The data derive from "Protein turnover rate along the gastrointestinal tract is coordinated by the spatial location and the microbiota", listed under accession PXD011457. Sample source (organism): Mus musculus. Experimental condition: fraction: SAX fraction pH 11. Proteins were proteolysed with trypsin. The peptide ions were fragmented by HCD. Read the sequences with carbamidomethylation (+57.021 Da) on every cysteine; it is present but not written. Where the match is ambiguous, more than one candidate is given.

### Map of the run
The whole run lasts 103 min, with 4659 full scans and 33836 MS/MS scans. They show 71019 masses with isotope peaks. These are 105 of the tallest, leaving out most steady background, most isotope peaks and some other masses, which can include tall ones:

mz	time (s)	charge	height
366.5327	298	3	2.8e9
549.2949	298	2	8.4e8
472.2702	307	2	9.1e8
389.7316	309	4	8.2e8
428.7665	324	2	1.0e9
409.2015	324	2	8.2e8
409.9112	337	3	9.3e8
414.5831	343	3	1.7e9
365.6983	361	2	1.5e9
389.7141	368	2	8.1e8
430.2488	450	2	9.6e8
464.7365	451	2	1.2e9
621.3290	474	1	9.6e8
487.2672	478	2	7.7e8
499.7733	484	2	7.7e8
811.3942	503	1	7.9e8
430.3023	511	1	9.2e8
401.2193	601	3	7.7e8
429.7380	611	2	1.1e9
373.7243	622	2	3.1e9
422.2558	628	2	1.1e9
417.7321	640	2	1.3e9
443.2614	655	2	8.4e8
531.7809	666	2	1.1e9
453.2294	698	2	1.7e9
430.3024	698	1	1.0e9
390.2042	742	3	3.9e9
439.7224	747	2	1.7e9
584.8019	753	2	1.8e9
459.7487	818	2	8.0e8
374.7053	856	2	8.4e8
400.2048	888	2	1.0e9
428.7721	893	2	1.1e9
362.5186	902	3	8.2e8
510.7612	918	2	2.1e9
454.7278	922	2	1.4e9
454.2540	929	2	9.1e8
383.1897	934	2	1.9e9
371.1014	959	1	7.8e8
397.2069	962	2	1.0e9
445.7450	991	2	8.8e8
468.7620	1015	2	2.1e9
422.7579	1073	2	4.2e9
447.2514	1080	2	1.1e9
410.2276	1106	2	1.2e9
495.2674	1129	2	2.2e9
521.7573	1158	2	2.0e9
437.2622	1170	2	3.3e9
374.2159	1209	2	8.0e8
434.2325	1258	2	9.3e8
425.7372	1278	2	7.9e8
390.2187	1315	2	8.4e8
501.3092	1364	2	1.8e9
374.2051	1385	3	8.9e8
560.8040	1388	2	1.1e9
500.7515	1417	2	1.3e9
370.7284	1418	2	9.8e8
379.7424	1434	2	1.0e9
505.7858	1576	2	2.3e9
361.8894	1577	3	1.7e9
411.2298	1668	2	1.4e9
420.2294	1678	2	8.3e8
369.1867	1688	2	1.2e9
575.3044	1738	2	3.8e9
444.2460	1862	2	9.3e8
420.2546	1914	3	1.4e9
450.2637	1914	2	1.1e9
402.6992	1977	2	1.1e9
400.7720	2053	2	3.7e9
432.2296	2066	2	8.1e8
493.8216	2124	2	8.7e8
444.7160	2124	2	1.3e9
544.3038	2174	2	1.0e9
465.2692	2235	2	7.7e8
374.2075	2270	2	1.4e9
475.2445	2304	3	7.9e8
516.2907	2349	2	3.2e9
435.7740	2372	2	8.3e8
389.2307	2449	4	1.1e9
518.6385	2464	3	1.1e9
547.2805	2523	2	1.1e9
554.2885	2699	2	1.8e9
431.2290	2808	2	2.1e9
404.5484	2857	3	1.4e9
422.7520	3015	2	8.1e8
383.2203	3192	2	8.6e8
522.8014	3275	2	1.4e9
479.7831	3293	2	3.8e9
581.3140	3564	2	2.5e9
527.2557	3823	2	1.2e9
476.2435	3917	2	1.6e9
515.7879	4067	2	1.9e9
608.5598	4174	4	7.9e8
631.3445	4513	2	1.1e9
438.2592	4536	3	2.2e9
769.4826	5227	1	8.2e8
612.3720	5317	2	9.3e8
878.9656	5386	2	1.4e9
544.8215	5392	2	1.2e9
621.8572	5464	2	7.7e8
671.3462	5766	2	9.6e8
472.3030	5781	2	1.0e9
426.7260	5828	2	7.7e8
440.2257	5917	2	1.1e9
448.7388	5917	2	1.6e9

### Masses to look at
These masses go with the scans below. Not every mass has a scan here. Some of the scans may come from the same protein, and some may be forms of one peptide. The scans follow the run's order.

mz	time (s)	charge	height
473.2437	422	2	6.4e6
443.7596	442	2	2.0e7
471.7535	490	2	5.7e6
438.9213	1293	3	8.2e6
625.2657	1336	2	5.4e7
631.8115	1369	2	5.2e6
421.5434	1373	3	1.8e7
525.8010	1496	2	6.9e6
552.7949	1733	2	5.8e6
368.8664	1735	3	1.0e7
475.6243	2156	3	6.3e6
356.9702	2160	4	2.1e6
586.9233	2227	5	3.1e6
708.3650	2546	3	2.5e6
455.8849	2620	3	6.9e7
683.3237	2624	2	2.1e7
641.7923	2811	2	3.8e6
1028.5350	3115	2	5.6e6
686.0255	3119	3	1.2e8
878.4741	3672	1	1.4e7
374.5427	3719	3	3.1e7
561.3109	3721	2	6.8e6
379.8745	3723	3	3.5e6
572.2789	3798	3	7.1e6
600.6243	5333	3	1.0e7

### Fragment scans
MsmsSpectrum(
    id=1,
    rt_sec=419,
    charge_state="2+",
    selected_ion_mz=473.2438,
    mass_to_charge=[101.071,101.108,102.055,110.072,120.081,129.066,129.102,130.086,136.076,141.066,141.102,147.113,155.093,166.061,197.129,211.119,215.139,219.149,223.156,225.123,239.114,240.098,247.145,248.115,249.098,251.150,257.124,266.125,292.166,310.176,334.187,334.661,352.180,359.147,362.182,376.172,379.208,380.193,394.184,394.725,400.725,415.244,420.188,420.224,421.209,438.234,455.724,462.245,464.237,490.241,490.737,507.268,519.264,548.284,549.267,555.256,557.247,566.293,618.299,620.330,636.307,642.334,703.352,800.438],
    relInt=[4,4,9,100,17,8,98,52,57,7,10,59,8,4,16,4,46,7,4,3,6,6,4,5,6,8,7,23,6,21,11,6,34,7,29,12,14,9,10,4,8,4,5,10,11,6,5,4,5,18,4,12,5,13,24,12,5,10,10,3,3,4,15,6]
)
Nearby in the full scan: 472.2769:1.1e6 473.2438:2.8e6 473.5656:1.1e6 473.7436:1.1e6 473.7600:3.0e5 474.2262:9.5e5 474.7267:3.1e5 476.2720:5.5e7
Matched peaks: 147.113 [y1 +K], 310.176 [y2 +Y], 438.234 [y3 +Q], 566.293 [y4 +Q], 703.352 [y5 +H], 352.180 [y5^2], 380.193 [b3 +ELH], 636.307 [b5 +QQ], 129.102 [y1-H2O], 130.086 [y1-NH3], 292.166 [y2-H2O], 420.224 [y3-H2O], 421.209 [y3-NH3], 548.284 [y4-H2O], 549.267 [y4-NH3], 225.123 [b2-H2O], 362.182 [b3-H2O], 490.241 [b4-H2O], 618.299 [b5-H2O], 102.055 [a1], 215.139 [a2], 464.237 [precursor-H2O^2], 223.156 [internal-LH-CO], 251.150 [internal-LH], 257.124 [internal-QQ], 266.125 [internal-HQ], 379.208 [internal-LHQ], 394.184 [internal-HQQ], 420.188 [internal-QQY], 507.268 [internal-LHQQ], 557.247 [internal-HQQY], 101.071 [imm Q], 101.108 [imm K], 110.072 [imm H], 136.076 [imm Y]
Sequence: ELHQQYK
ID confidence: high
Lower-ranked matches: -
Source protein: Lysine-specific histone demethylase 1A (Kdm1a, Q6ZQ88)

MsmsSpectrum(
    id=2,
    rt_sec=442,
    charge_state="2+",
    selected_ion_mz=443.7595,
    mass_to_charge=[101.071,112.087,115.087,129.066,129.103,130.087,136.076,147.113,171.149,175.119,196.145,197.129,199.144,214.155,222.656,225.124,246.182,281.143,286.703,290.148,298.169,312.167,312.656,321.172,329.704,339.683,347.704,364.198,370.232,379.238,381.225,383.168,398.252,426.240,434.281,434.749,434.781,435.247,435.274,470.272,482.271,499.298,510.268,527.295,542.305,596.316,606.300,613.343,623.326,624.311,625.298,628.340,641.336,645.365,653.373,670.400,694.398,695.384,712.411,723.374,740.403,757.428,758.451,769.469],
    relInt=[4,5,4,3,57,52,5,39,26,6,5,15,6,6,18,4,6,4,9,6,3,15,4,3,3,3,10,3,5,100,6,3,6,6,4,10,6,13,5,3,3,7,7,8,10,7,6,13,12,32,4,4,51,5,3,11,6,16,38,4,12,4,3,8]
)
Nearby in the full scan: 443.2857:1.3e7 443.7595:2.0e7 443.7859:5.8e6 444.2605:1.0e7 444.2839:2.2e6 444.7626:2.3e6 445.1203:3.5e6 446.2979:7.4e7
Matched peaks: 147.113 [y1 +K], 246.182 [y2 +V], 645.365 [y5 +REN], 758.451 [y6 +L], 398.252 [b3 +QLR], 527.295 [b4 +E], 641.336 [b5 +N], 321.172 [b5^2], 740.403 [b6 +V], 129.103 [y1-H2O], 130.087 [y1-NH3], 628.340 [y5-NH3], 225.124 [b2-NH3], 381.225 [b3-NH3], 510.268 [b4-NH3], 623.326 [b5-H2O], 624.311 [b5-NH3], 312.167 [b5-H2O^2], 312.656 [b5-NH3^2], 723.374 [b6-NH3], 101.071 [a1], 214.155 [a2], 499.298 [a4], 613.343 [a5], 712.411 [a6], 435.247 [precursor-NH3^2], 112.087 [imm R-NH3]
Sequence: QLRENVK
ID confidence: high
Lower-ranked matches: -
Source protein: Signal recognition particle subunit SRP54 (Srp54, P14576)

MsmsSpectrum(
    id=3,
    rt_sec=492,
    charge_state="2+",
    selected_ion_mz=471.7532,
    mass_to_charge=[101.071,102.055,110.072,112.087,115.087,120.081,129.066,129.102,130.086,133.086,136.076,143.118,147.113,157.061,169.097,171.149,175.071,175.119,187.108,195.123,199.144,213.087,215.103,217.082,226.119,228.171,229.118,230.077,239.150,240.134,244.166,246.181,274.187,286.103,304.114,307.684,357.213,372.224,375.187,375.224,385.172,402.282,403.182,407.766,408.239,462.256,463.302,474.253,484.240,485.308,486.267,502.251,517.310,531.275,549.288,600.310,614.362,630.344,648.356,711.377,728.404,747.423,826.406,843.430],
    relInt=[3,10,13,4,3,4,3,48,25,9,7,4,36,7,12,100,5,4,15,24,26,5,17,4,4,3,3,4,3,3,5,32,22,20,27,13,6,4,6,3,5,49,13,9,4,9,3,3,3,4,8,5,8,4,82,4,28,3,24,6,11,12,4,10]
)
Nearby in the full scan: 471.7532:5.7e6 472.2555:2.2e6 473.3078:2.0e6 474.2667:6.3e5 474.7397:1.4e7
Matched peaks: 147.113 [y1 +K], 402.282 [y3 +VR], 517.310 [y4 +D], 614.362 [y5 +P], 307.684 [y5^2], 728.404 [y6 +N], 843.430 [y7 +D], 215.103 [b2 +VD], 129.102 [y1-H2O], 130.086 [y1-NH3], 711.377 [y6-NH3], 826.406 [y7-NH3], 187.108 [a2], 112.087 [imm R-NH3]
Sequence: VDNPDVRK
ID confidence: high
Lower-ranked matches: -
Source protein: Hepatoma-derived growth factor-related protein 2 (Hdgfl2, Q3UMU9)

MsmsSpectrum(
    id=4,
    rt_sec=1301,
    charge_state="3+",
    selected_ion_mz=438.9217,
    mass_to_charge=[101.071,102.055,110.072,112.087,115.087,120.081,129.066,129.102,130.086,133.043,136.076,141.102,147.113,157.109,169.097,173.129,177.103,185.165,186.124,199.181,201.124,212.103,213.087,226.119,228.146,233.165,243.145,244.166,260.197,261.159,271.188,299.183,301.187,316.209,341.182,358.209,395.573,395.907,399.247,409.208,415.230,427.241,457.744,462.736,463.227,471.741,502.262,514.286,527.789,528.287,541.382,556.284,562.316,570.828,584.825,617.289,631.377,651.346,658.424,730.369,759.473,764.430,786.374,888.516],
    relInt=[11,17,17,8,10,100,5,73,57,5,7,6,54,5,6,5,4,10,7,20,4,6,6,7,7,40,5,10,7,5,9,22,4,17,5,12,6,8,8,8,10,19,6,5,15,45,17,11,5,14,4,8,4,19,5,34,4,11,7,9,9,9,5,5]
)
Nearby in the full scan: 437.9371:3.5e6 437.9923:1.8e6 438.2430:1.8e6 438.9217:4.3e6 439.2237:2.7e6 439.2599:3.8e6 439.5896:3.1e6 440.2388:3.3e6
Matched peaks: 147.113 [y1 +K], 260.197 [y2 +L], 658.424 [y5 +ERL], 759.473 [y6 +T], 888.516 [y7 +E], 228.146 [b2 +RA], 299.183 [b3 +A], 427.241 [b4 +Q], 556.284 [b5 +E], 786.374 [b7 +TE], 471.741 [b8^2 +R], 528.287 [b9^2 +L], 584.825 [b10^2 +L], 129.102 [y1-H2O], 130.086 [y1-NH3], 570.828 [y10-H2O^2], 462.736 [b8-H2O^2], 463.227 [b8-NH3^2], 271.188 [a3], 399.247 [a4], 101.071 [imm Q], 102.055 [imm E], 112.087 [imm R-NH3]
Sequence: RAAQETERLLK
ID confidence: high
Lower-ranked matches: -
Source protein: BAG family molecular chaperone regulator 5 (Bag5, Q8CI32)

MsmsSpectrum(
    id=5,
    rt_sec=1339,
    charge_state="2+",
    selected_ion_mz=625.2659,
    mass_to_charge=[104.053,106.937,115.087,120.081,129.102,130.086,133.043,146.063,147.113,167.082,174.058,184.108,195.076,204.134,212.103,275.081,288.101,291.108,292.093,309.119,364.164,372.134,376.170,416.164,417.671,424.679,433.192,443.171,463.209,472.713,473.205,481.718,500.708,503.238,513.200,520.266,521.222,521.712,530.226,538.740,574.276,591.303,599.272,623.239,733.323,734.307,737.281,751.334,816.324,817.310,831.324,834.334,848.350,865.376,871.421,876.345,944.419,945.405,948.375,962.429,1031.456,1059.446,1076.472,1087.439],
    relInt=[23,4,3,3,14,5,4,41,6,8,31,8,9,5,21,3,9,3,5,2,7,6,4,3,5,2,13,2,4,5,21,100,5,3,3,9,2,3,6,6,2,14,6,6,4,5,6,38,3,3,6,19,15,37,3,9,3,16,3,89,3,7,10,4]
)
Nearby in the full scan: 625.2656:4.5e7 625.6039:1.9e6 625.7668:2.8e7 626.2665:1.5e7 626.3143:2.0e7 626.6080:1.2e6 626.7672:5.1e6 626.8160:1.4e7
Matched peaks: 147.113 [y1 +K], 204.134 [y2 +G], 364.164 [y3 +C], 520.266 [y4 +R], 591.303 [y5 +A], 751.334 [y6 +C], 376.170 [y6^2], 865.376 [y7 +N], 433.192 [y7^2], 962.429 [y8 +P], 481.718 [y8^2], 1076.472 [y9 +N], 538.740 [y9^2], 174.058 [b1 +(+42.01)-M], 288.101 [b2 +N], 129.102 [y1-H2O], 130.086 [y1-NH3], 503.238 [y4-NH3], 574.276 [y5-NH3], 734.307 [y6-NH3], 848.350 [y7-NH3], 424.679 [y7-NH3^2], 945.405 [y8-NH3], 473.205 [y8-NH3^2], 1059.446 [y9-NH3], 530.226 [y9-NH3^2], 146.063 [a1], 184.108 [internal-NP-CO], 212.103 [internal-NP], 275.081 [internal-NC], 372.134 [internal-PNC], 443.171 [internal-PNCA], 599.272 [internal-PNCAR], 104.053 [imm M], 133.043 [imm C(cam)]
Sequence: (+42.01)-MNPNCARCGK
ID confidence: high
Lower-ranked matches: -
Source protein: LIM and SH3 domain protein 1 (Lasp1, Q61792)

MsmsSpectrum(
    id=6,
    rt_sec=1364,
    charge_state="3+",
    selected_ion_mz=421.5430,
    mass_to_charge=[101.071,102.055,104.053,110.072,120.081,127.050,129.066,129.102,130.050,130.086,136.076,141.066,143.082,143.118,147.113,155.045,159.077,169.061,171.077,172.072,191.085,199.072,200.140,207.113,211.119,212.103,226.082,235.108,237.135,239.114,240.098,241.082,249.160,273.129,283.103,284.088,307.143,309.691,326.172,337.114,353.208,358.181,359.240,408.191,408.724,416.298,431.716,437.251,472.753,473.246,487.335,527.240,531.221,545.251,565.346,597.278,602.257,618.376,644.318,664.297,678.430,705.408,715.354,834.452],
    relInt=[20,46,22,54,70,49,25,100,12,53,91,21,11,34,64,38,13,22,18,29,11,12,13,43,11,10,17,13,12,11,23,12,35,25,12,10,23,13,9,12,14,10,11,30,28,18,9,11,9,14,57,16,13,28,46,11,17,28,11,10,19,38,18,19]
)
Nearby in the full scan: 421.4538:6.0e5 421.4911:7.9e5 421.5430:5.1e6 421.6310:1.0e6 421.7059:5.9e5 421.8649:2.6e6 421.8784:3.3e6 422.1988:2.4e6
Matched peaks: 147.113 [y1 +K], 416.298 [y3 +RL], 487.335 [y4 +A], 618.376 [y5 +M], 309.691 [y5^2], 705.408 [y6 +S], 353.208 [y6^2], 834.452 [y7 +E], 172.072 [b2 +GN], 129.102 [y1-H2O], 130.086 [y1-NH3], 200.140 [y3-NH3^2], 408.724 [y7-H2O^2], 472.753 [y8-H2O^2], 473.246 [y8-NH3^2], 155.045 [b2-NH3], 283.103 [b3-H2O], 284.088 [b3-NH3], 101.071 [imm Q], 102.055 [imm E], 104.053 [imm M]
Sequence: GNEQESMARLK
ID confidence: high
Lower-ranked matches: -
Source protein: Signal recognition particle subunit SRP54 (Srp54, P14576)

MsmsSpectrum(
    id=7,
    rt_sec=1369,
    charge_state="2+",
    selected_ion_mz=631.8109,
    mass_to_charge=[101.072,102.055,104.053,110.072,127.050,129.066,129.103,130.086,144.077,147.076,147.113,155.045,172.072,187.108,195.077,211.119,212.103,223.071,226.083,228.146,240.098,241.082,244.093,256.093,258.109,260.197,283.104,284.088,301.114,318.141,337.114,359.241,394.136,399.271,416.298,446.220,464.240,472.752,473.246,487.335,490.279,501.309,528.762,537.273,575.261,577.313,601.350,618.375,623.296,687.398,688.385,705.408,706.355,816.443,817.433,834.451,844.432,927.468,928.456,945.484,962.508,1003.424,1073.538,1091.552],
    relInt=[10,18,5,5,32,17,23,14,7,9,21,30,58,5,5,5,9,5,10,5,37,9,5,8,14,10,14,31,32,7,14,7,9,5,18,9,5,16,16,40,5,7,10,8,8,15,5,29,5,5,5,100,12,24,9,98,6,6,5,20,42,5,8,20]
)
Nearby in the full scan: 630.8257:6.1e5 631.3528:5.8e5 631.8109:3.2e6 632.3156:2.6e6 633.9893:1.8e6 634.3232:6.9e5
The same neutral mass as scan 6, at another charge and at about the same time. Shared peaks include scan 6's b2, y1, y3, y4, y5, y6 and y7.
Matched peaks: 147.113 [y1 +K], 260.197 [y2 +L], 416.298 [y3 +R], 487.335 [y4 +A], 618.375 [y5 +M], 705.408 [y6 +S], 834.451 [y7 +E], 962.508 [y8 +Q], 1091.552 [y9 +E], 172.072 [b2 +GN], 301.114 [b3 +E], 1003.424 [b9], 129.103 [y1-H2O], 130.086 [y1-NH3], 399.271 [y3-NH3], 601.350 [y5-NH3], 687.398 [y6-H2O], 688.385 [y6-NH3], 816.443 [y7-H2O], 945.484 [y8-NH3], 472.752 [y8-H2O^2], 473.246 [y8-NH3^2], 1073.538 [y9-H2O], 537.273 [y9-H2O^2], 155.045 [b2-NH3], 283.104 [b3-H2O], 284.088 [b3-NH3], 144.077 [a2], 623.296 [precursor-NH3^2], 226.083 [internal-NE-H2O], 228.146 [internal-AR], 240.098 [internal-EQ-H2O], 244.093 [internal-NE], 258.109 [internal-EQ], 446.220 [internal-SMAR], 101.072 [imm Q], 102.055 [imm E], 104.053 [imm M]
Sequence: GNEQESMARLK
ID confidence: high
Lower-ranked matches: -
Source protein: Signal recognition particle subunit SRP54 (Srp54, P14576)

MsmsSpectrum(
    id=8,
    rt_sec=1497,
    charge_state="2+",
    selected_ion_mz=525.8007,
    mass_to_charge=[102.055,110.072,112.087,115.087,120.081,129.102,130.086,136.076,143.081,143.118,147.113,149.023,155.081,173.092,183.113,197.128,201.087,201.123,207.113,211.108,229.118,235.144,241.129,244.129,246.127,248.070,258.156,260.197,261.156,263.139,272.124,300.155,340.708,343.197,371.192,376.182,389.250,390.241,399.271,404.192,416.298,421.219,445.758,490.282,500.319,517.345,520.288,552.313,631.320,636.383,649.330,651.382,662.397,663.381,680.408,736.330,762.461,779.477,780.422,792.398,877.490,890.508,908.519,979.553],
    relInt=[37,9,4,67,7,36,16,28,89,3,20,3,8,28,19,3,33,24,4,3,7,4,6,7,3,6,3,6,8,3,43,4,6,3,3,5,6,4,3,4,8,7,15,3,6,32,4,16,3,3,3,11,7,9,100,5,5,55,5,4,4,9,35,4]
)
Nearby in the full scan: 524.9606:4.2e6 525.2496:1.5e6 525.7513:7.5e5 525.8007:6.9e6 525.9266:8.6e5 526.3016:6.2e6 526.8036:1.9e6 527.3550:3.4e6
Matched peaks: 147.113 [y1 +K], 260.197 [y2 +L], 416.298 [y3 +R], 517.345 [y4 +T], 680.408 [y5 +Y], 340.708 [y5^2], 779.477 [y6 +V], 390.241 [y6^2], 908.519 [y7 +E], 979.553 [y8 +A], 490.282 [y8^2], 143.081 [b2 +AA], 272.124 [b3 +E], 371.192 [b4 +V], 129.102 [y1-H2O], 130.086 [y1-NH3], 399.271 [y3-NH3], 500.319 [y4-NH3], 662.397 [y5-H2O], 663.381 [y5-NH3], 890.508 [y7-H2O], 445.758 [y7-H2O^2], 115.087 [a2], 244.129 [a3], 343.197 [a4], 173.092 [internal-AE-CO], 201.087 [internal-AE], 201.123 [internal-EV-CO], 211.108 [internal-EV-H2O], 229.118 [internal-EV], 235.144 [internal-VY-CO], 258.156 [internal-TR], 263.139 [internal-VY], 300.155 [internal-AEV], 421.219 [internal-YTR], 520.288 [internal-VYTR], 102.055 [imm E], 112.087 [imm R-NH3], 136.076 [imm Y]
Sequence: AAEVYTRLK
ID confidence: high
Lower-ranked matches: -
Source protein: Hepatoma-derived growth factor-related protein 2 (Hdgfl2, Q3UMU9)

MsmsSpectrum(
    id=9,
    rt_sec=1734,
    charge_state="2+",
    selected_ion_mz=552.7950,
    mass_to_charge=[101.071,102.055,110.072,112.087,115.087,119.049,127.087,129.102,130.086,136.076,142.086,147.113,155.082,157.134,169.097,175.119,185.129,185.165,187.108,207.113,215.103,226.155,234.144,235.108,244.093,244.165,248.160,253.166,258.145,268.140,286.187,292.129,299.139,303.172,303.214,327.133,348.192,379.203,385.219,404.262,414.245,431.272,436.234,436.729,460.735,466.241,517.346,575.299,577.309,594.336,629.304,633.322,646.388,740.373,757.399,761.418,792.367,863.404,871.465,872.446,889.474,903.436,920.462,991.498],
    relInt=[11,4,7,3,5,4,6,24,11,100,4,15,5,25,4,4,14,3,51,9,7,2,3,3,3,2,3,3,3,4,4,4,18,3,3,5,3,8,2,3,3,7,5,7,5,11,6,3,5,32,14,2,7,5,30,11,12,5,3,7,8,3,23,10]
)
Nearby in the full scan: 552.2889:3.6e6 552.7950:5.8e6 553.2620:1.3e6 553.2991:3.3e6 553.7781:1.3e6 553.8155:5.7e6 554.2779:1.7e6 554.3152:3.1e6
Matched peaks: 147.113 [y1 +K], 303.214 [y2 +R], 431.272 [y3 +Q], 594.336 [y4 +Y], 757.399 [y5 +Y], 379.203 [y5^2], 920.462 [y6 +Y], 460.735 [y6^2], 991.498 [y7 +A], 185.129 [b2 +LA], 348.192 [b3 +Y], 129.102 [y1-H2O], 130.086 [y1-NH3], 286.187 [y2-NH3], 414.245 [y3-NH3], 577.309 [y4-NH3], 740.373 [y5-NH3], 903.436 [y6-NH3], 157.134 [a2], 207.113 [internal-AY-CO], 235.108 [internal-AY], 292.129 [internal-YQ], 299.139 [internal-YY-CO], 327.133 [internal-YY], 101.071 [imm Q], 112.087 [imm R-NH3], 136.076 [imm Y]
Sequence: LAYYYQRK
ID confidence: high
Lower-ranked matches: -
Source protein: Signal recognition particle subunit SRP54 (Srp54, P14576)

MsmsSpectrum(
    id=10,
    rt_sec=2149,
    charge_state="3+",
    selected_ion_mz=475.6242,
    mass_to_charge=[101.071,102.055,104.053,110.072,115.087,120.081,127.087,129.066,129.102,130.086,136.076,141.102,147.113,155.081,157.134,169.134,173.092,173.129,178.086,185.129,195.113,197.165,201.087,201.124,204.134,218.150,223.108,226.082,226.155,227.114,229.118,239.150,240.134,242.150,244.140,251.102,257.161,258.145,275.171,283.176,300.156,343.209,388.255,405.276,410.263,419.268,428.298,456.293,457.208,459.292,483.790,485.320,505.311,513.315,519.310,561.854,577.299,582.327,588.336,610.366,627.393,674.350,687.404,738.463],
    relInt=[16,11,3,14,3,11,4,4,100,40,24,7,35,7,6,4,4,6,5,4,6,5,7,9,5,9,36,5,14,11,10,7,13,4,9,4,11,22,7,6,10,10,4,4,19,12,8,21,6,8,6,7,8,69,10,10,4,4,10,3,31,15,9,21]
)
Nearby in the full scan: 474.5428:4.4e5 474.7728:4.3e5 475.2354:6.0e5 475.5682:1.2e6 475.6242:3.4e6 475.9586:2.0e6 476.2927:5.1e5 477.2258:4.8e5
Matched peaks: 147.113 [y1 +K], 275.171 [y2 +Q], 388.255 [y3 +L], 459.292 [y4 +A], 588.336 [y5 +E], 687.404 [y6 +V], 244.140 [b2 +SR], 343.209 [b3 +V], 456.293 [b4 +L], 513.315 [b5 +G], 257.161 [b5^2], 610.366 [b6 +P], 738.463 [b7 +K], 419.268 [b8^2 +V], 483.790 [b9^2 +E], 519.310 [b10^2 +A], 129.102 [y1-H2O], 130.086 [y1-NH3], 258.145 [y2-NH3], 227.114 [b2-NH3], 410.263 [b8-H2O^2], 428.298 [a4], 485.320 [a5], 127.087 [internal-GP-CO], 155.081 [internal-GP], 157.134 [internal-AL-CO], 173.092 [internal-EA-CO], 185.129 [internal-AL], 201.087 [internal-EA], 201.124 [internal-VE-CO], 226.155 [internal-PK], 229.118 [internal-VE], 242.150 [internal-LQ], 283.176 [internal-GPK], 300.156 [internal-VEA], 101.071 [imm Q], 102.055 [imm E]
Sequence: SRVLGPKVEALQK
ID confidence: high
Lower-ranked matches: -
Source protein: Hepatoma-derived growth factor-related protein 2 (Hdgfl2, Q3UMU9)

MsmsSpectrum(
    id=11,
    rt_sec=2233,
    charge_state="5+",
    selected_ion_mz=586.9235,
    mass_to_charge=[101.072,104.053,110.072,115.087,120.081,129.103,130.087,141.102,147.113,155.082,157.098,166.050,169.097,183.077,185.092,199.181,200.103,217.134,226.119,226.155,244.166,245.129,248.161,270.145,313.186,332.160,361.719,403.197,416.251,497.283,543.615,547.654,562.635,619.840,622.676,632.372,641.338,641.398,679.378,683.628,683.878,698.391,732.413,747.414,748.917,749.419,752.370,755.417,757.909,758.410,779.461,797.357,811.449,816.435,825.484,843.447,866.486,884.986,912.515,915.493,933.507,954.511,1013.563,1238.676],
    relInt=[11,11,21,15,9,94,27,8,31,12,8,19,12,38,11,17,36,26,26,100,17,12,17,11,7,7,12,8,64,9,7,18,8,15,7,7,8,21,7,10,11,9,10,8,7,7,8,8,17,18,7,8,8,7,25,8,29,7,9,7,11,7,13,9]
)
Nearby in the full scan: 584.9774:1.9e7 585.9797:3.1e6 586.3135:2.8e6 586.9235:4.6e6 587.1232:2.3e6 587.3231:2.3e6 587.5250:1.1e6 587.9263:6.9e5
Matched peaks: 147.113 [y1 +K], 248.161 [y2 +T], 416.251 [y4 +PA], 641.398 [y6 +PK], 825.484 [y8 +PS], 912.515 [y9 +S], 1013.563 [y10 +T], 1238.676 [y12 +PQ], 619.840 [y12^2], 732.413 [y14^2 +PK], 811.449 [y16^2 +SA], 884.986 [y17^2 +F], 933.507 [y18^2 +P], 622.676 [y18^3], 200.103 [b2 +AQ], 129.103 [y1-H2O], 130.087 [y1-NH3], 183.077 [b2-NH3], 270.145 [internal-PAT], 313.186 [internal-SPK], 332.160 [internal-PFS], 403.197 [internal-PFSA], 497.283 [internal-PVRSG], 101.072 [imm Q], 120.081 [imm F]
Sequence: AQSGPVRSGPKPFSAPKPQTSPSPKPATK
ID confidence: high
Lower-ranked matches: -
Source protein: Adenylyl cyclase-associated protein 1 (Cap1, P40124)

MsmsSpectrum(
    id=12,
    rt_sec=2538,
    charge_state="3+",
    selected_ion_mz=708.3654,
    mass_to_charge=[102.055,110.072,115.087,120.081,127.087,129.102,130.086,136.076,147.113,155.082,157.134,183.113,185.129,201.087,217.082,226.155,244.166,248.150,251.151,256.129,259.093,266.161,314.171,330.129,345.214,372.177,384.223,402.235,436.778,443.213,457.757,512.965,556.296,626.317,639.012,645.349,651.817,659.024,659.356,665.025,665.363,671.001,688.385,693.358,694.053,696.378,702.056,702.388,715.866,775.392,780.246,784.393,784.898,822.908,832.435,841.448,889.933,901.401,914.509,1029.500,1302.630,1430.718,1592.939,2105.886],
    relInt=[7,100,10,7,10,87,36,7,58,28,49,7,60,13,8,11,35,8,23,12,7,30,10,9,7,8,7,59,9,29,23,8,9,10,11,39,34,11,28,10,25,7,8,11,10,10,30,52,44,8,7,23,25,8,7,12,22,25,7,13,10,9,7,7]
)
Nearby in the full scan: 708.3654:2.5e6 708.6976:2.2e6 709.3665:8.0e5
Matched peaks: 147.113 [y1 +K], 345.214 [y3 +PT], 402.235 [y4 +G], 914.509 [y9], 457.757 [y9^2], 1302.630 [y13], 651.817 [y13^2], 1430.718 [y14 +K], 715.866 [y14^2], 784.393 [y15^2 +H], 185.129 [b2 +LA], 314.171 [b3 +E], 443.213 [b4 +E], 556.296 [b5 +L], 693.358 [b6 +H], 889.933 [b17^2], 129.102 [y1-H2O], 130.086 [y1-NH3], 384.223 [y4-H2O], 775.392 [y15-H2O^2], 157.134 [a2], 665.363 [a6], 127.087 [internal-GP-CO], 155.082 [internal-GP], 201.087 [internal-AE], 217.082 [internal-ES], 251.151 [internal-LH], 256.129 [internal-GPT], 259.093 [internal-EE], 266.161 [internal-HK], 330.129 [internal-AEE], 372.177 [internal-EEL], 102.055 [imm E], 110.072 [imm H], 784.898 [y15^2 isotope]
Sequence: LAEELHKGESDVARADGPTK
ID confidence: fairly high
Lower-ranked matches: -
Source protein: MMS19 nucleotide excision repair protein homolog (Mms19, Q9D071)

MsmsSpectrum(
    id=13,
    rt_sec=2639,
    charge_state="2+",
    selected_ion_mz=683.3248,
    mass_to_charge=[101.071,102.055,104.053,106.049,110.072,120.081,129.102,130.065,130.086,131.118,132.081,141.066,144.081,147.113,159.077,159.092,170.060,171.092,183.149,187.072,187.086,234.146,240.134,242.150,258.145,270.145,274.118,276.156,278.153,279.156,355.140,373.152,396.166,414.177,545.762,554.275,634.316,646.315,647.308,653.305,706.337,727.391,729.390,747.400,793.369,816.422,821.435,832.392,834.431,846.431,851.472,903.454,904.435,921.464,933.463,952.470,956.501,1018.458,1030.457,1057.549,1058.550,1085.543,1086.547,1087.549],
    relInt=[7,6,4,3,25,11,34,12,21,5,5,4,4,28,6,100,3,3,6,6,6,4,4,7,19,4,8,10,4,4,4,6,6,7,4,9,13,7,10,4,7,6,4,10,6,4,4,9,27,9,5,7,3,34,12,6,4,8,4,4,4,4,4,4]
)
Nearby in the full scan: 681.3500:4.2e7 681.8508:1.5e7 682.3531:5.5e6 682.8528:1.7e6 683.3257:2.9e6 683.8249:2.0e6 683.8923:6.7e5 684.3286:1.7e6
Matched peaks: 147.113 [y1 +K], 234.146 [y2 +S], 821.435 [y8], 952.470 [y9 +M], 414.177 [b3 +EFH], 129.102 [y1-H2O], 130.086 [y1-NH3], 396.166 [b3-H2O], 102.055 [a1], 101.071 [imm Q], 104.053 [imm M], 110.072 [imm H], 120.081 [imm F]
Sequence: EFHMVQVSSSSK
ID confidence: fairly high
Lower-ranked matches: -
Source protein: Trafficking protein particle complex 8 (Trappc8, A0A286YCX6)

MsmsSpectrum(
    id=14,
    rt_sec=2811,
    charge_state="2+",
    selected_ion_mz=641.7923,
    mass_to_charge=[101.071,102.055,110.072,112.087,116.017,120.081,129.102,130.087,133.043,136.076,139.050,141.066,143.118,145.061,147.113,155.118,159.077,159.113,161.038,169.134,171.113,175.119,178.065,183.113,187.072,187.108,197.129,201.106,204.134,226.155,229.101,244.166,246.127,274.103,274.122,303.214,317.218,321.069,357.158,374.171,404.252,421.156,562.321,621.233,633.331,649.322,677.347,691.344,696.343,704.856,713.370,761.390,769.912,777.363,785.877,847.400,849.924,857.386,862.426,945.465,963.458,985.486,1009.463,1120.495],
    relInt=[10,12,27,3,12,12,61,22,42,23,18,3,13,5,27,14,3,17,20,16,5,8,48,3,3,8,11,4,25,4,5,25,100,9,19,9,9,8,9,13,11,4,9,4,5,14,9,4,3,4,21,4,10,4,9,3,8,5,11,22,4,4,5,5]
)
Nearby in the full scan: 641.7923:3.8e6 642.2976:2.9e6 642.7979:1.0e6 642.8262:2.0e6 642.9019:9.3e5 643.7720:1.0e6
Matched peaks: 147.113 [y1 +K], 204.134 [y2 +G], 317.218 [y3 +L], 404.252 [y4 +S], 562.321 [y6 +GT], 677.347 [y7 +D], 862.426 [y9 +GQ], 1009.463 [y10 +M(+15.99)], 274.122 [b2 +CI], 421.156 [b3 +M(+15.99)], 129.102 [y1-H2O], 130.087 [y1-NH3], 187.108 [y2-NH3], 945.465 [y10-CH4SO], 357.158 [b3-CH4SO], 133.043 [a1], 246.127 [a2], 274.103 [internal-DGT], 101.071 [imm Q]
Sequence: CIM(+15.99)GQDGTSLGK
ID confidence: high
Lower-ranked matches: -
Source protein: Serine palmitoyltransferase 2 (Sptlc2, P97363)

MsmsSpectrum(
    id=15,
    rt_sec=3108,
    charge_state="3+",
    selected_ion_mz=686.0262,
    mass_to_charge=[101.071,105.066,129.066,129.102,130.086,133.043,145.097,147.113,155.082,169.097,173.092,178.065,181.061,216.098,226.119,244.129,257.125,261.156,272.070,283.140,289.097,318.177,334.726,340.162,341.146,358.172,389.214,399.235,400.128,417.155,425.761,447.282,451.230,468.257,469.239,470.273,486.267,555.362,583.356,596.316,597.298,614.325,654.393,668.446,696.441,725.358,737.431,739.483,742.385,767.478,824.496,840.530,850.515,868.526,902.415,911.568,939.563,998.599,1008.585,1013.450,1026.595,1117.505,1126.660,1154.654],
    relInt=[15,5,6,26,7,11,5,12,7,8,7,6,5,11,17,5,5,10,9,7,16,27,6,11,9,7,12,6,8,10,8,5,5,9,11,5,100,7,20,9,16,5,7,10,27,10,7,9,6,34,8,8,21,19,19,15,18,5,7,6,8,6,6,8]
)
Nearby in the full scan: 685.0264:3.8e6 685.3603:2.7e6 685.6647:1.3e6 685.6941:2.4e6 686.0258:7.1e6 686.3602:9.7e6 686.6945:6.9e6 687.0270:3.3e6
Matched peaks: 147.113 [y1 +K], 261.156 [y2 +N], 318.177 [y3 +G], 389.214 [y4 +A], 486.267 [y5 +P], 614.325 [y6 +Q], 742.385 [y7 +Q], 902.415 [y8 +C], 1117.505 [y10 +SQ], 399.235 [b3 +LER], 470.273 [b4 +A], 583.356 [b5 +L], 696.441 [b6 +L], 767.478 [b7 +A], 868.526 [b8 +T], 939.563 [b9 +A], 1026.595 [b10 +S], 1154.654 [b11 +Q], 129.102 [y1-H2O], 130.086 [y1-NH3], 244.129 [y2-NH3], 469.239 [y5-NH3], 597.298 [y6-NH3], 725.358 [y7-NH3], 1013.450 [y9-NH3], 850.515 [b8-H2O], 425.761 [b8-H2O^2], 1008.585 [b10-H2O], 555.362 [a5], 668.446 [a6], 739.483 [a7], 840.530 [a8], 911.568 [a9], 998.599 [a10], 1126.660 [a11], 129.066 [internal-AG], 145.097 [internal-AT-CO], 155.082 [internal-AT-H2O], 169.097 [internal-PA], 173.092 [internal-AT], 216.098 [internal-SQ], 226.119 [internal-QP], 257.125 [internal-QQ], 289.097 [internal-QC], 340.162 [internal-PAGN], 417.155 [internal-QCQ], 101.071 [imm Q], 133.043 [imm C(cam)]
Sequence: LERALLATASQCQQPAGNK
ID confidence: high
Lower-ranked matches: -
Source protein: Adenylyl cyclase-associated protein 1 (Cap1, P40124)

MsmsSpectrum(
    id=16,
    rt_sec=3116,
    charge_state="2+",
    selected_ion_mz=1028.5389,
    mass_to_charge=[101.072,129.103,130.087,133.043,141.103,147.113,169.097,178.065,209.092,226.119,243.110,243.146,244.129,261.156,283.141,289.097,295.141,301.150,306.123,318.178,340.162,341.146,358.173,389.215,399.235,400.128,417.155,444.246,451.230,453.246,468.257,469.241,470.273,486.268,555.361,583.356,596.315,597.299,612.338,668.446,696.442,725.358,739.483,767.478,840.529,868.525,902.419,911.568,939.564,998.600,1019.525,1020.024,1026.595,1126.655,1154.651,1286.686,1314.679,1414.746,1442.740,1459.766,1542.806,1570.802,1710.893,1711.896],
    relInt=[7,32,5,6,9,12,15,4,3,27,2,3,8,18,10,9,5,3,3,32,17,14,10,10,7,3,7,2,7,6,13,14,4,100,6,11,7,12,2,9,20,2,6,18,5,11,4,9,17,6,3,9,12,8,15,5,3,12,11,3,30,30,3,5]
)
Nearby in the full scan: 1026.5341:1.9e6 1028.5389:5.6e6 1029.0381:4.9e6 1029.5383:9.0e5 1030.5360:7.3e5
The same neutral mass as scan 15, at another charge and at about the same time. The peaks in common include scan 15's b10, b11, y1, y2, y3, y4, y5 and y8.
Matched peaks: 147.113 [y1 +K], 261.156 [y2 +N], 318.178 [y3 +G], 389.215 [y4 +A], 486.268 [y5 +P], 902.419 [y8 +CQQ], 399.235 [b3 +LER], 470.273 [b4 +A], 583.356 [b5 +L], 696.442 [b6 +L], 767.478 [b7 +A], 868.525 [b8 +T], 939.564 [b9 +A], 1026.595 [b10 +S], 1154.651 [b11 +Q], 1314.679 [b12 +C], 1442.740 [b13 +Q], 1570.802 [b14 +Q], 129.103 [y1-H2O], 130.087 [y1-NH3], 243.146 [y2-H2O], 244.129 [y2-NH3], 301.150 [y3-NH3], 469.241 [y5-NH3], 597.299 [y6-NH3], 725.358 [y7-NH3], 453.246 [b4-NH3], 555.361 [a5], 668.446 [a6], 739.483 [a7], 840.529 [a8], 911.568 [a9], 998.600 [a10], 1126.655 [a11], 1286.686 [a12], 1414.746 [a13], 1542.806 [a14], 1019.525 [precursor-H2O^2], 1020.024 [precursor-NH3^2], 141.103 [internal-PA-CO], 169.097 [internal-PA], 226.119 [internal-QP], 243.110 [internal-AGN], 289.097 [internal-QC], 340.162 [internal-PAGN], 417.155 [internal-QCQ], 101.072 [imm Q], 133.043 [imm C(cam)]
Sequence: LERALLATASQCQQPAGNK
ID confidence: high
Lower-ranked matches: -
Source protein: Adenylyl cyclase-associated protein 1 (Cap1, P40124)

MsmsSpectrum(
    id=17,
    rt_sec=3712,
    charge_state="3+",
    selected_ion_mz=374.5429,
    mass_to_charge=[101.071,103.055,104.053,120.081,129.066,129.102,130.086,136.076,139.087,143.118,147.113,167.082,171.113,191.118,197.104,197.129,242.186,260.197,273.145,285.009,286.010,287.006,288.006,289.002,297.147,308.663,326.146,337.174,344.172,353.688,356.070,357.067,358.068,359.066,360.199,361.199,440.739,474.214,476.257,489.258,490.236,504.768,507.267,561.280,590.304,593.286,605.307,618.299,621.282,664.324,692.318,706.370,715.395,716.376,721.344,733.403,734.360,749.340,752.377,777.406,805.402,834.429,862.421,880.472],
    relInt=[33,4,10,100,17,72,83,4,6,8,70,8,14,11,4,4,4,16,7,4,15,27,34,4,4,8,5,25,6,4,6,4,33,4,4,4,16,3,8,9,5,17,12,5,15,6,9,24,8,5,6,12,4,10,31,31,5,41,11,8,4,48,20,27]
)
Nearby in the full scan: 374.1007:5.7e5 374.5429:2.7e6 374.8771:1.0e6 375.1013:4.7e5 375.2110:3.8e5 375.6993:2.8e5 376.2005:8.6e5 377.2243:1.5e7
Matched peaks: 147.113 [y1 +K], 260.197 [y2 +L], 733.403 [y6], 880.472 [y7 +F], 440.739 [y7^2], 476.257 [y8^2 +A], 504.768 [y9^2 +G], 171.113 [b2 +IG], 862.421 [b8], 129.102 [y1-H2O], 130.086 [y1-NH3], 242.186 [y2-H2O], 715.395 [y6-H2O], 716.376 [y6-NH3], 143.118 [a2], 834.429 [a8], 101.071 [internal-GA-CO], 129.066 [internal-GA], 361.199 [internal-FGR], 474.214 [internal-GREM], 104.053 [imm M], 120.081 [imm F]
Sequence: IGAFGREMLK
ID confidence: high
Lower-ranked matches: -
Source protein: Serine palmitoyltransferase 2 (Sptlc2, P97363)

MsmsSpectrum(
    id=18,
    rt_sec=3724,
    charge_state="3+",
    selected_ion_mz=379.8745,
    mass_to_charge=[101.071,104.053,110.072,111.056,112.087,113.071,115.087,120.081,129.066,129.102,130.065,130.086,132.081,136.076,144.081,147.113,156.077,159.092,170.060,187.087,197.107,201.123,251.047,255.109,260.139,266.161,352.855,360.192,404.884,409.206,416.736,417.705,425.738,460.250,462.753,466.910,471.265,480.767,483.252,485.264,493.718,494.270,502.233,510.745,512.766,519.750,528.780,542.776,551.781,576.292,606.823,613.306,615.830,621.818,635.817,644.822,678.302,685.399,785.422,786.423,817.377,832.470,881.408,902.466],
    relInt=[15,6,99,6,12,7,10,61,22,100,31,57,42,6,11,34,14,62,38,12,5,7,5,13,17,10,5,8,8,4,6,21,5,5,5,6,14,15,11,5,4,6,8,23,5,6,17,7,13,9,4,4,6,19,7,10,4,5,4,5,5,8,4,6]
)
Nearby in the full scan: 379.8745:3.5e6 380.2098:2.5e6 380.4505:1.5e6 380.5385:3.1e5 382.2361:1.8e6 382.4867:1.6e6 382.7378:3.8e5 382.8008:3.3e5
Matched peaks: 147.113 [y1 +K], 512.766 [y9^2], 129.102 [y1-H2O], 130.086 [y1-NH3], 685.399 [y6-CH4SO], 832.470 [y7-CH4SO], 480.767 [y9-CH4SO^2], 104.053 [imm M], 112.087 [imm R-NH3], 120.081 [imm F]
Sequence: IGAFGREM(+15.99)LK
ID confidence: low
Lower-ranked matches: -
Source protein: Serine palmitoyltransferase 2 (Sptlc2, P97363), if the peptide is right

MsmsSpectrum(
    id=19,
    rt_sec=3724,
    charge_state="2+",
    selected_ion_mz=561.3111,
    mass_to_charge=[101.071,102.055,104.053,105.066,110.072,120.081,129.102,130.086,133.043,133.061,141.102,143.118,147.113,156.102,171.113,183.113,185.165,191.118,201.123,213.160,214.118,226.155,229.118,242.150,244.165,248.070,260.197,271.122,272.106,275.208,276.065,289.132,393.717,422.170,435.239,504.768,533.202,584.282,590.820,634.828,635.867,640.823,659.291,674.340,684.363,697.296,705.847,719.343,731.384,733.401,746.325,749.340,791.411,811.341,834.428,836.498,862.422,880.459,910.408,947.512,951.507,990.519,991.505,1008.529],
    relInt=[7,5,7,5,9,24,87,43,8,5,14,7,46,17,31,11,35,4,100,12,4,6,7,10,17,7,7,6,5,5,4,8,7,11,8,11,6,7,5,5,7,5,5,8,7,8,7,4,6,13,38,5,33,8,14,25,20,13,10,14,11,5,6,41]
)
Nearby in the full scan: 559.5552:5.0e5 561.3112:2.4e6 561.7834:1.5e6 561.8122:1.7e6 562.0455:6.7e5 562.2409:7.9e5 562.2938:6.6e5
Same neutral mass as scan 17, in a different charge state and at about the same time. Shared peaks include that scan's b2, b8, y1, y2, y6 and y9^2.
Matched peaks: 147.113 [y1 +K], 260.197 [y2 +L], 733.401 [y6], 951.507 [y8 +AF], 1008.529 [y9 +G], 504.768 [y9^2], 171.113 [b2 +IG], 242.150 [b3 +A], 731.384 [b7], 862.422 [b8 +M], 129.102 [y1-H2O], 130.086 [y1-NH3], 990.519 [y9-H2O], 991.505 [y9-NH3], 143.118 [a2], 834.428 [a8], 102.055 [imm E], 104.053 [imm M], 120.081 [imm F]
Sequence: IGAFGREMLK
ID confidence: high
Lower-ranked matches: -
Source protein: Serine palmitoyltransferase 2 (Sptlc2, P97363)
Apparently also in the isolation window: LVVNFQCDK/2 at m/z 561.78, with 213.160 [b2], 422.170 [y3], 697.296 [y5], 811.341 [y6], 910.408 [y7]

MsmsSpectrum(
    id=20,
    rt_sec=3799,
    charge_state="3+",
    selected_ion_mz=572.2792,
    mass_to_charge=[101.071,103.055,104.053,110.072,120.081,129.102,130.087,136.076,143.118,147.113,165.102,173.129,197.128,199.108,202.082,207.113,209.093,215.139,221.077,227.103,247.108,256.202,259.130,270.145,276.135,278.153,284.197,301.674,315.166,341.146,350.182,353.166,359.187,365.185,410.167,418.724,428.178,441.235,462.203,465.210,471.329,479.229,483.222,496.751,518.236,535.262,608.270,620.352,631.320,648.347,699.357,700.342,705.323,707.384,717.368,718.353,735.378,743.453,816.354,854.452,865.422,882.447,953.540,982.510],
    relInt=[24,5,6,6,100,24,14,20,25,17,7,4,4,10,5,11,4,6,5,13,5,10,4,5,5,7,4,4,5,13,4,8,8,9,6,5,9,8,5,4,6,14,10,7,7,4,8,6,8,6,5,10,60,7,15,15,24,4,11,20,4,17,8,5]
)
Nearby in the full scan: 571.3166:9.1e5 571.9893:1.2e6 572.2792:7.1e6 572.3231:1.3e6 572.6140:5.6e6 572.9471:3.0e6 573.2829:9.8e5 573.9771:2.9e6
Matched peaks: 147.113 [y1 +K], 278.153 [y2 +M], 365.185 [y3 +S], 479.229 [y4 +N], 608.270 [y5 +E], 705.323 [y6 +P], 353.166 [y6^2], 535.262 [b4], 648.347 [b5 +L], 735.378 [b6 +S], 882.447 [b7 +F], 129.102 [y1-H2O], 130.087 [y1-NH3], 462.203 [y4-NH3], 816.354 [y7-NH3], 518.236 [b4-NH3], 259.130 [b4-H2O^2], 631.320 [b5-NH3], 717.368 [b6-H2O], 718.353 [b6-NH3], 359.187 [b6-H2O^2], 865.422 [b7-NH3], 496.751 [b8-H2O^2], 101.071 [a1], 620.352 [a5], 707.384 [a6], 854.452 [a7], 199.108 [internal-PE-CO], 202.082 [internal-NS], 209.093 [internal-PE-H2O], 227.103 [internal-PE], 276.135 [internal-FQ], 341.146 [internal-PEN], 428.178 [internal-PENS], 104.053 [imm M], 120.081 [imm F], 136.076 [imm Y]
Sequence: QYRSLSFQPENSMK
ID confidence: high
Lower-ranked matches: -
Source protein: Vitamin D3 receptor (Vdr, P48281)

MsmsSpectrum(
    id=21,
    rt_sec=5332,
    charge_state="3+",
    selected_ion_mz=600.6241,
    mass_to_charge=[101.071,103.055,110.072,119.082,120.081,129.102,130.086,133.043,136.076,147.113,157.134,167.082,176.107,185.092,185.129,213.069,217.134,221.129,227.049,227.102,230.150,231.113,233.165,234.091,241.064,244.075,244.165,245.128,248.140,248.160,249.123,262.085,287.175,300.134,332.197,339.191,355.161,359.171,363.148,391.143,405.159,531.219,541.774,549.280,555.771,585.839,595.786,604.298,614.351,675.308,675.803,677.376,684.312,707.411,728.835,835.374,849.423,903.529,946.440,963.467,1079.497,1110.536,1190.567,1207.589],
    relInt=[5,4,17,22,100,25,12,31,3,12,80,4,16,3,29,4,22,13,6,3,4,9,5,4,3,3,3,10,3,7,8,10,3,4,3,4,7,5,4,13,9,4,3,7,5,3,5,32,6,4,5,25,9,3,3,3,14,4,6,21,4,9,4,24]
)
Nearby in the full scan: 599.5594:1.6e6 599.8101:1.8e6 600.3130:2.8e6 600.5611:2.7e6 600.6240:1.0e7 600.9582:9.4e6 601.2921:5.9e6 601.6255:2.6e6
Matched peaks: 147.113 [y1 +K], 248.160 [y2 +T], 677.376 [y5 +CRI], 339.191 [y5^2], 849.423 [y7 +GD], 963.467 [y8 +N], 1110.536 [y9 +F], 555.771 [y9^2], 1207.589 [y10 +P], 604.298 [y10^2], 684.312 [y11^2 +C], 185.129 [b2 +AL], 332.197 [b3 +F], 129.102 [y1-H2O], 130.086 [y1-NH3], 230.150 [y2-H2O], 946.440 [y8-NH3], 1190.567 [y10-NH3], 595.786 [y10-NH3^2], 675.308 [y11-H2O^2], 675.803 [y11-NH3^2], 157.134 [a2], 217.134 [internal-PF-CO], 221.129 [internal-FT-CO], 231.113 [internal-FT-H2O], 234.091 [internal-TC-CO], 244.075 [internal-TC-H2O], 245.128 [internal-PF], 249.123 [internal-FT], 262.085 [internal-TC], 359.171 [internal-PFN], 405.159 [internal-CPF], 531.219 [internal-PFNGD], 120.081 [imm F], 133.043 [imm C(cam)]
Sequence: ALFTCPFNGDCRITK
ID confidence: high
Lower-ranked matches: -
Source protein: Vitamin D3 receptor (Vdr, P48281)

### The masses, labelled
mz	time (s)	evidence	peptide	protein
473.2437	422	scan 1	ELHQQYK	Kdm1a
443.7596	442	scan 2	QLRENVK	Srp54
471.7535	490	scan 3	VDNPDVRK	Hdgfl2
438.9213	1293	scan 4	RAAQETERLLK	Bag5
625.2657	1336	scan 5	(+42.01)-MNPNCARCGK	Lasp1
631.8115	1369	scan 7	GNEQESMARLK	Srp54
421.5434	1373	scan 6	GNEQESMARLK	Srp54
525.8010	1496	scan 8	AAEVYTRLK	Hdgfl2
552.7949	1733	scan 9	LAYYYQRK	Srp54
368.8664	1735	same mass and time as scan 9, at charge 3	LAYYYQRK	Srp54
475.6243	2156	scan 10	SRVLGPKVEALQK	Hdgfl2
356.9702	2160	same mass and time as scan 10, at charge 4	SRVLGPKVEALQK	Hdgfl2
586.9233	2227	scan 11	AQSGPVRSGPKPFSAPKPQTSPSPKPATK	Cap1
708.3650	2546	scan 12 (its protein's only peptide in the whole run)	LAEELHKGESDVARADGPTK	Mms19 (rests on one peptide)
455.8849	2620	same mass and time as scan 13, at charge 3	EFHMVQVSSSSK	Trappc8
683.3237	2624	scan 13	EFHMVQVSSSSK	Trappc8
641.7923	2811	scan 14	CIM(+15.99)GQDGTSLGK	Sptlc2
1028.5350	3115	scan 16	LERALLATASQCQQPAGNK	Cap1
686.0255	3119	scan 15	LERALLATASQCQQPAGNK	Cap1
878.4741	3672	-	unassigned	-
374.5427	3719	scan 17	IGAFGREMLK	Sptlc2
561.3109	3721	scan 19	IGAFGREMLK	Sptlc2
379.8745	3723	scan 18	IGAFGREM(+15.99)LK (uncertain)	Sptlc2, if the peptide is right
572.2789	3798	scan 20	QYRSLSFQPENSMK	Vdr
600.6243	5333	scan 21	ALFTCPFNGDCRITK	Vdr

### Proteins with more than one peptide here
- Scans 2, 6, 7 and 9: 3 peptides of Signal recognition particle subunit SRP54 (Srp54, P14576). These scans cover residues 51-57, 121-128 and 363-373 of its 504 residues.
- Scans 3, 8 and 10: 3 peptides of Hepatoma-derived growth factor-related protein 2 (Hdgfl2, Q3UMU9). These scans cover residues 484-491 and 535-556 of its 669 residues.
- Scans 11, 15 and 16: 2 peptides of Adenylyl cyclase-associated protein 1 (Cap1, P40124). These scans cover residues 81-99 and 287-315 of its 474 residues.
- Scans 14, 17 and 19: 2 peptides of Serine palmitoyltransferase 2 (Sptlc2, P97363). These scans cover residues 423-434 and 477-486 of its 560 residues. Scan 18 may belong here too.
- Scans 20 and 21: 2 peptides of Vitamin D3 receptor (Vdr, P48281). These scans cover residues 56-70 and 395-408 of its 422 residues.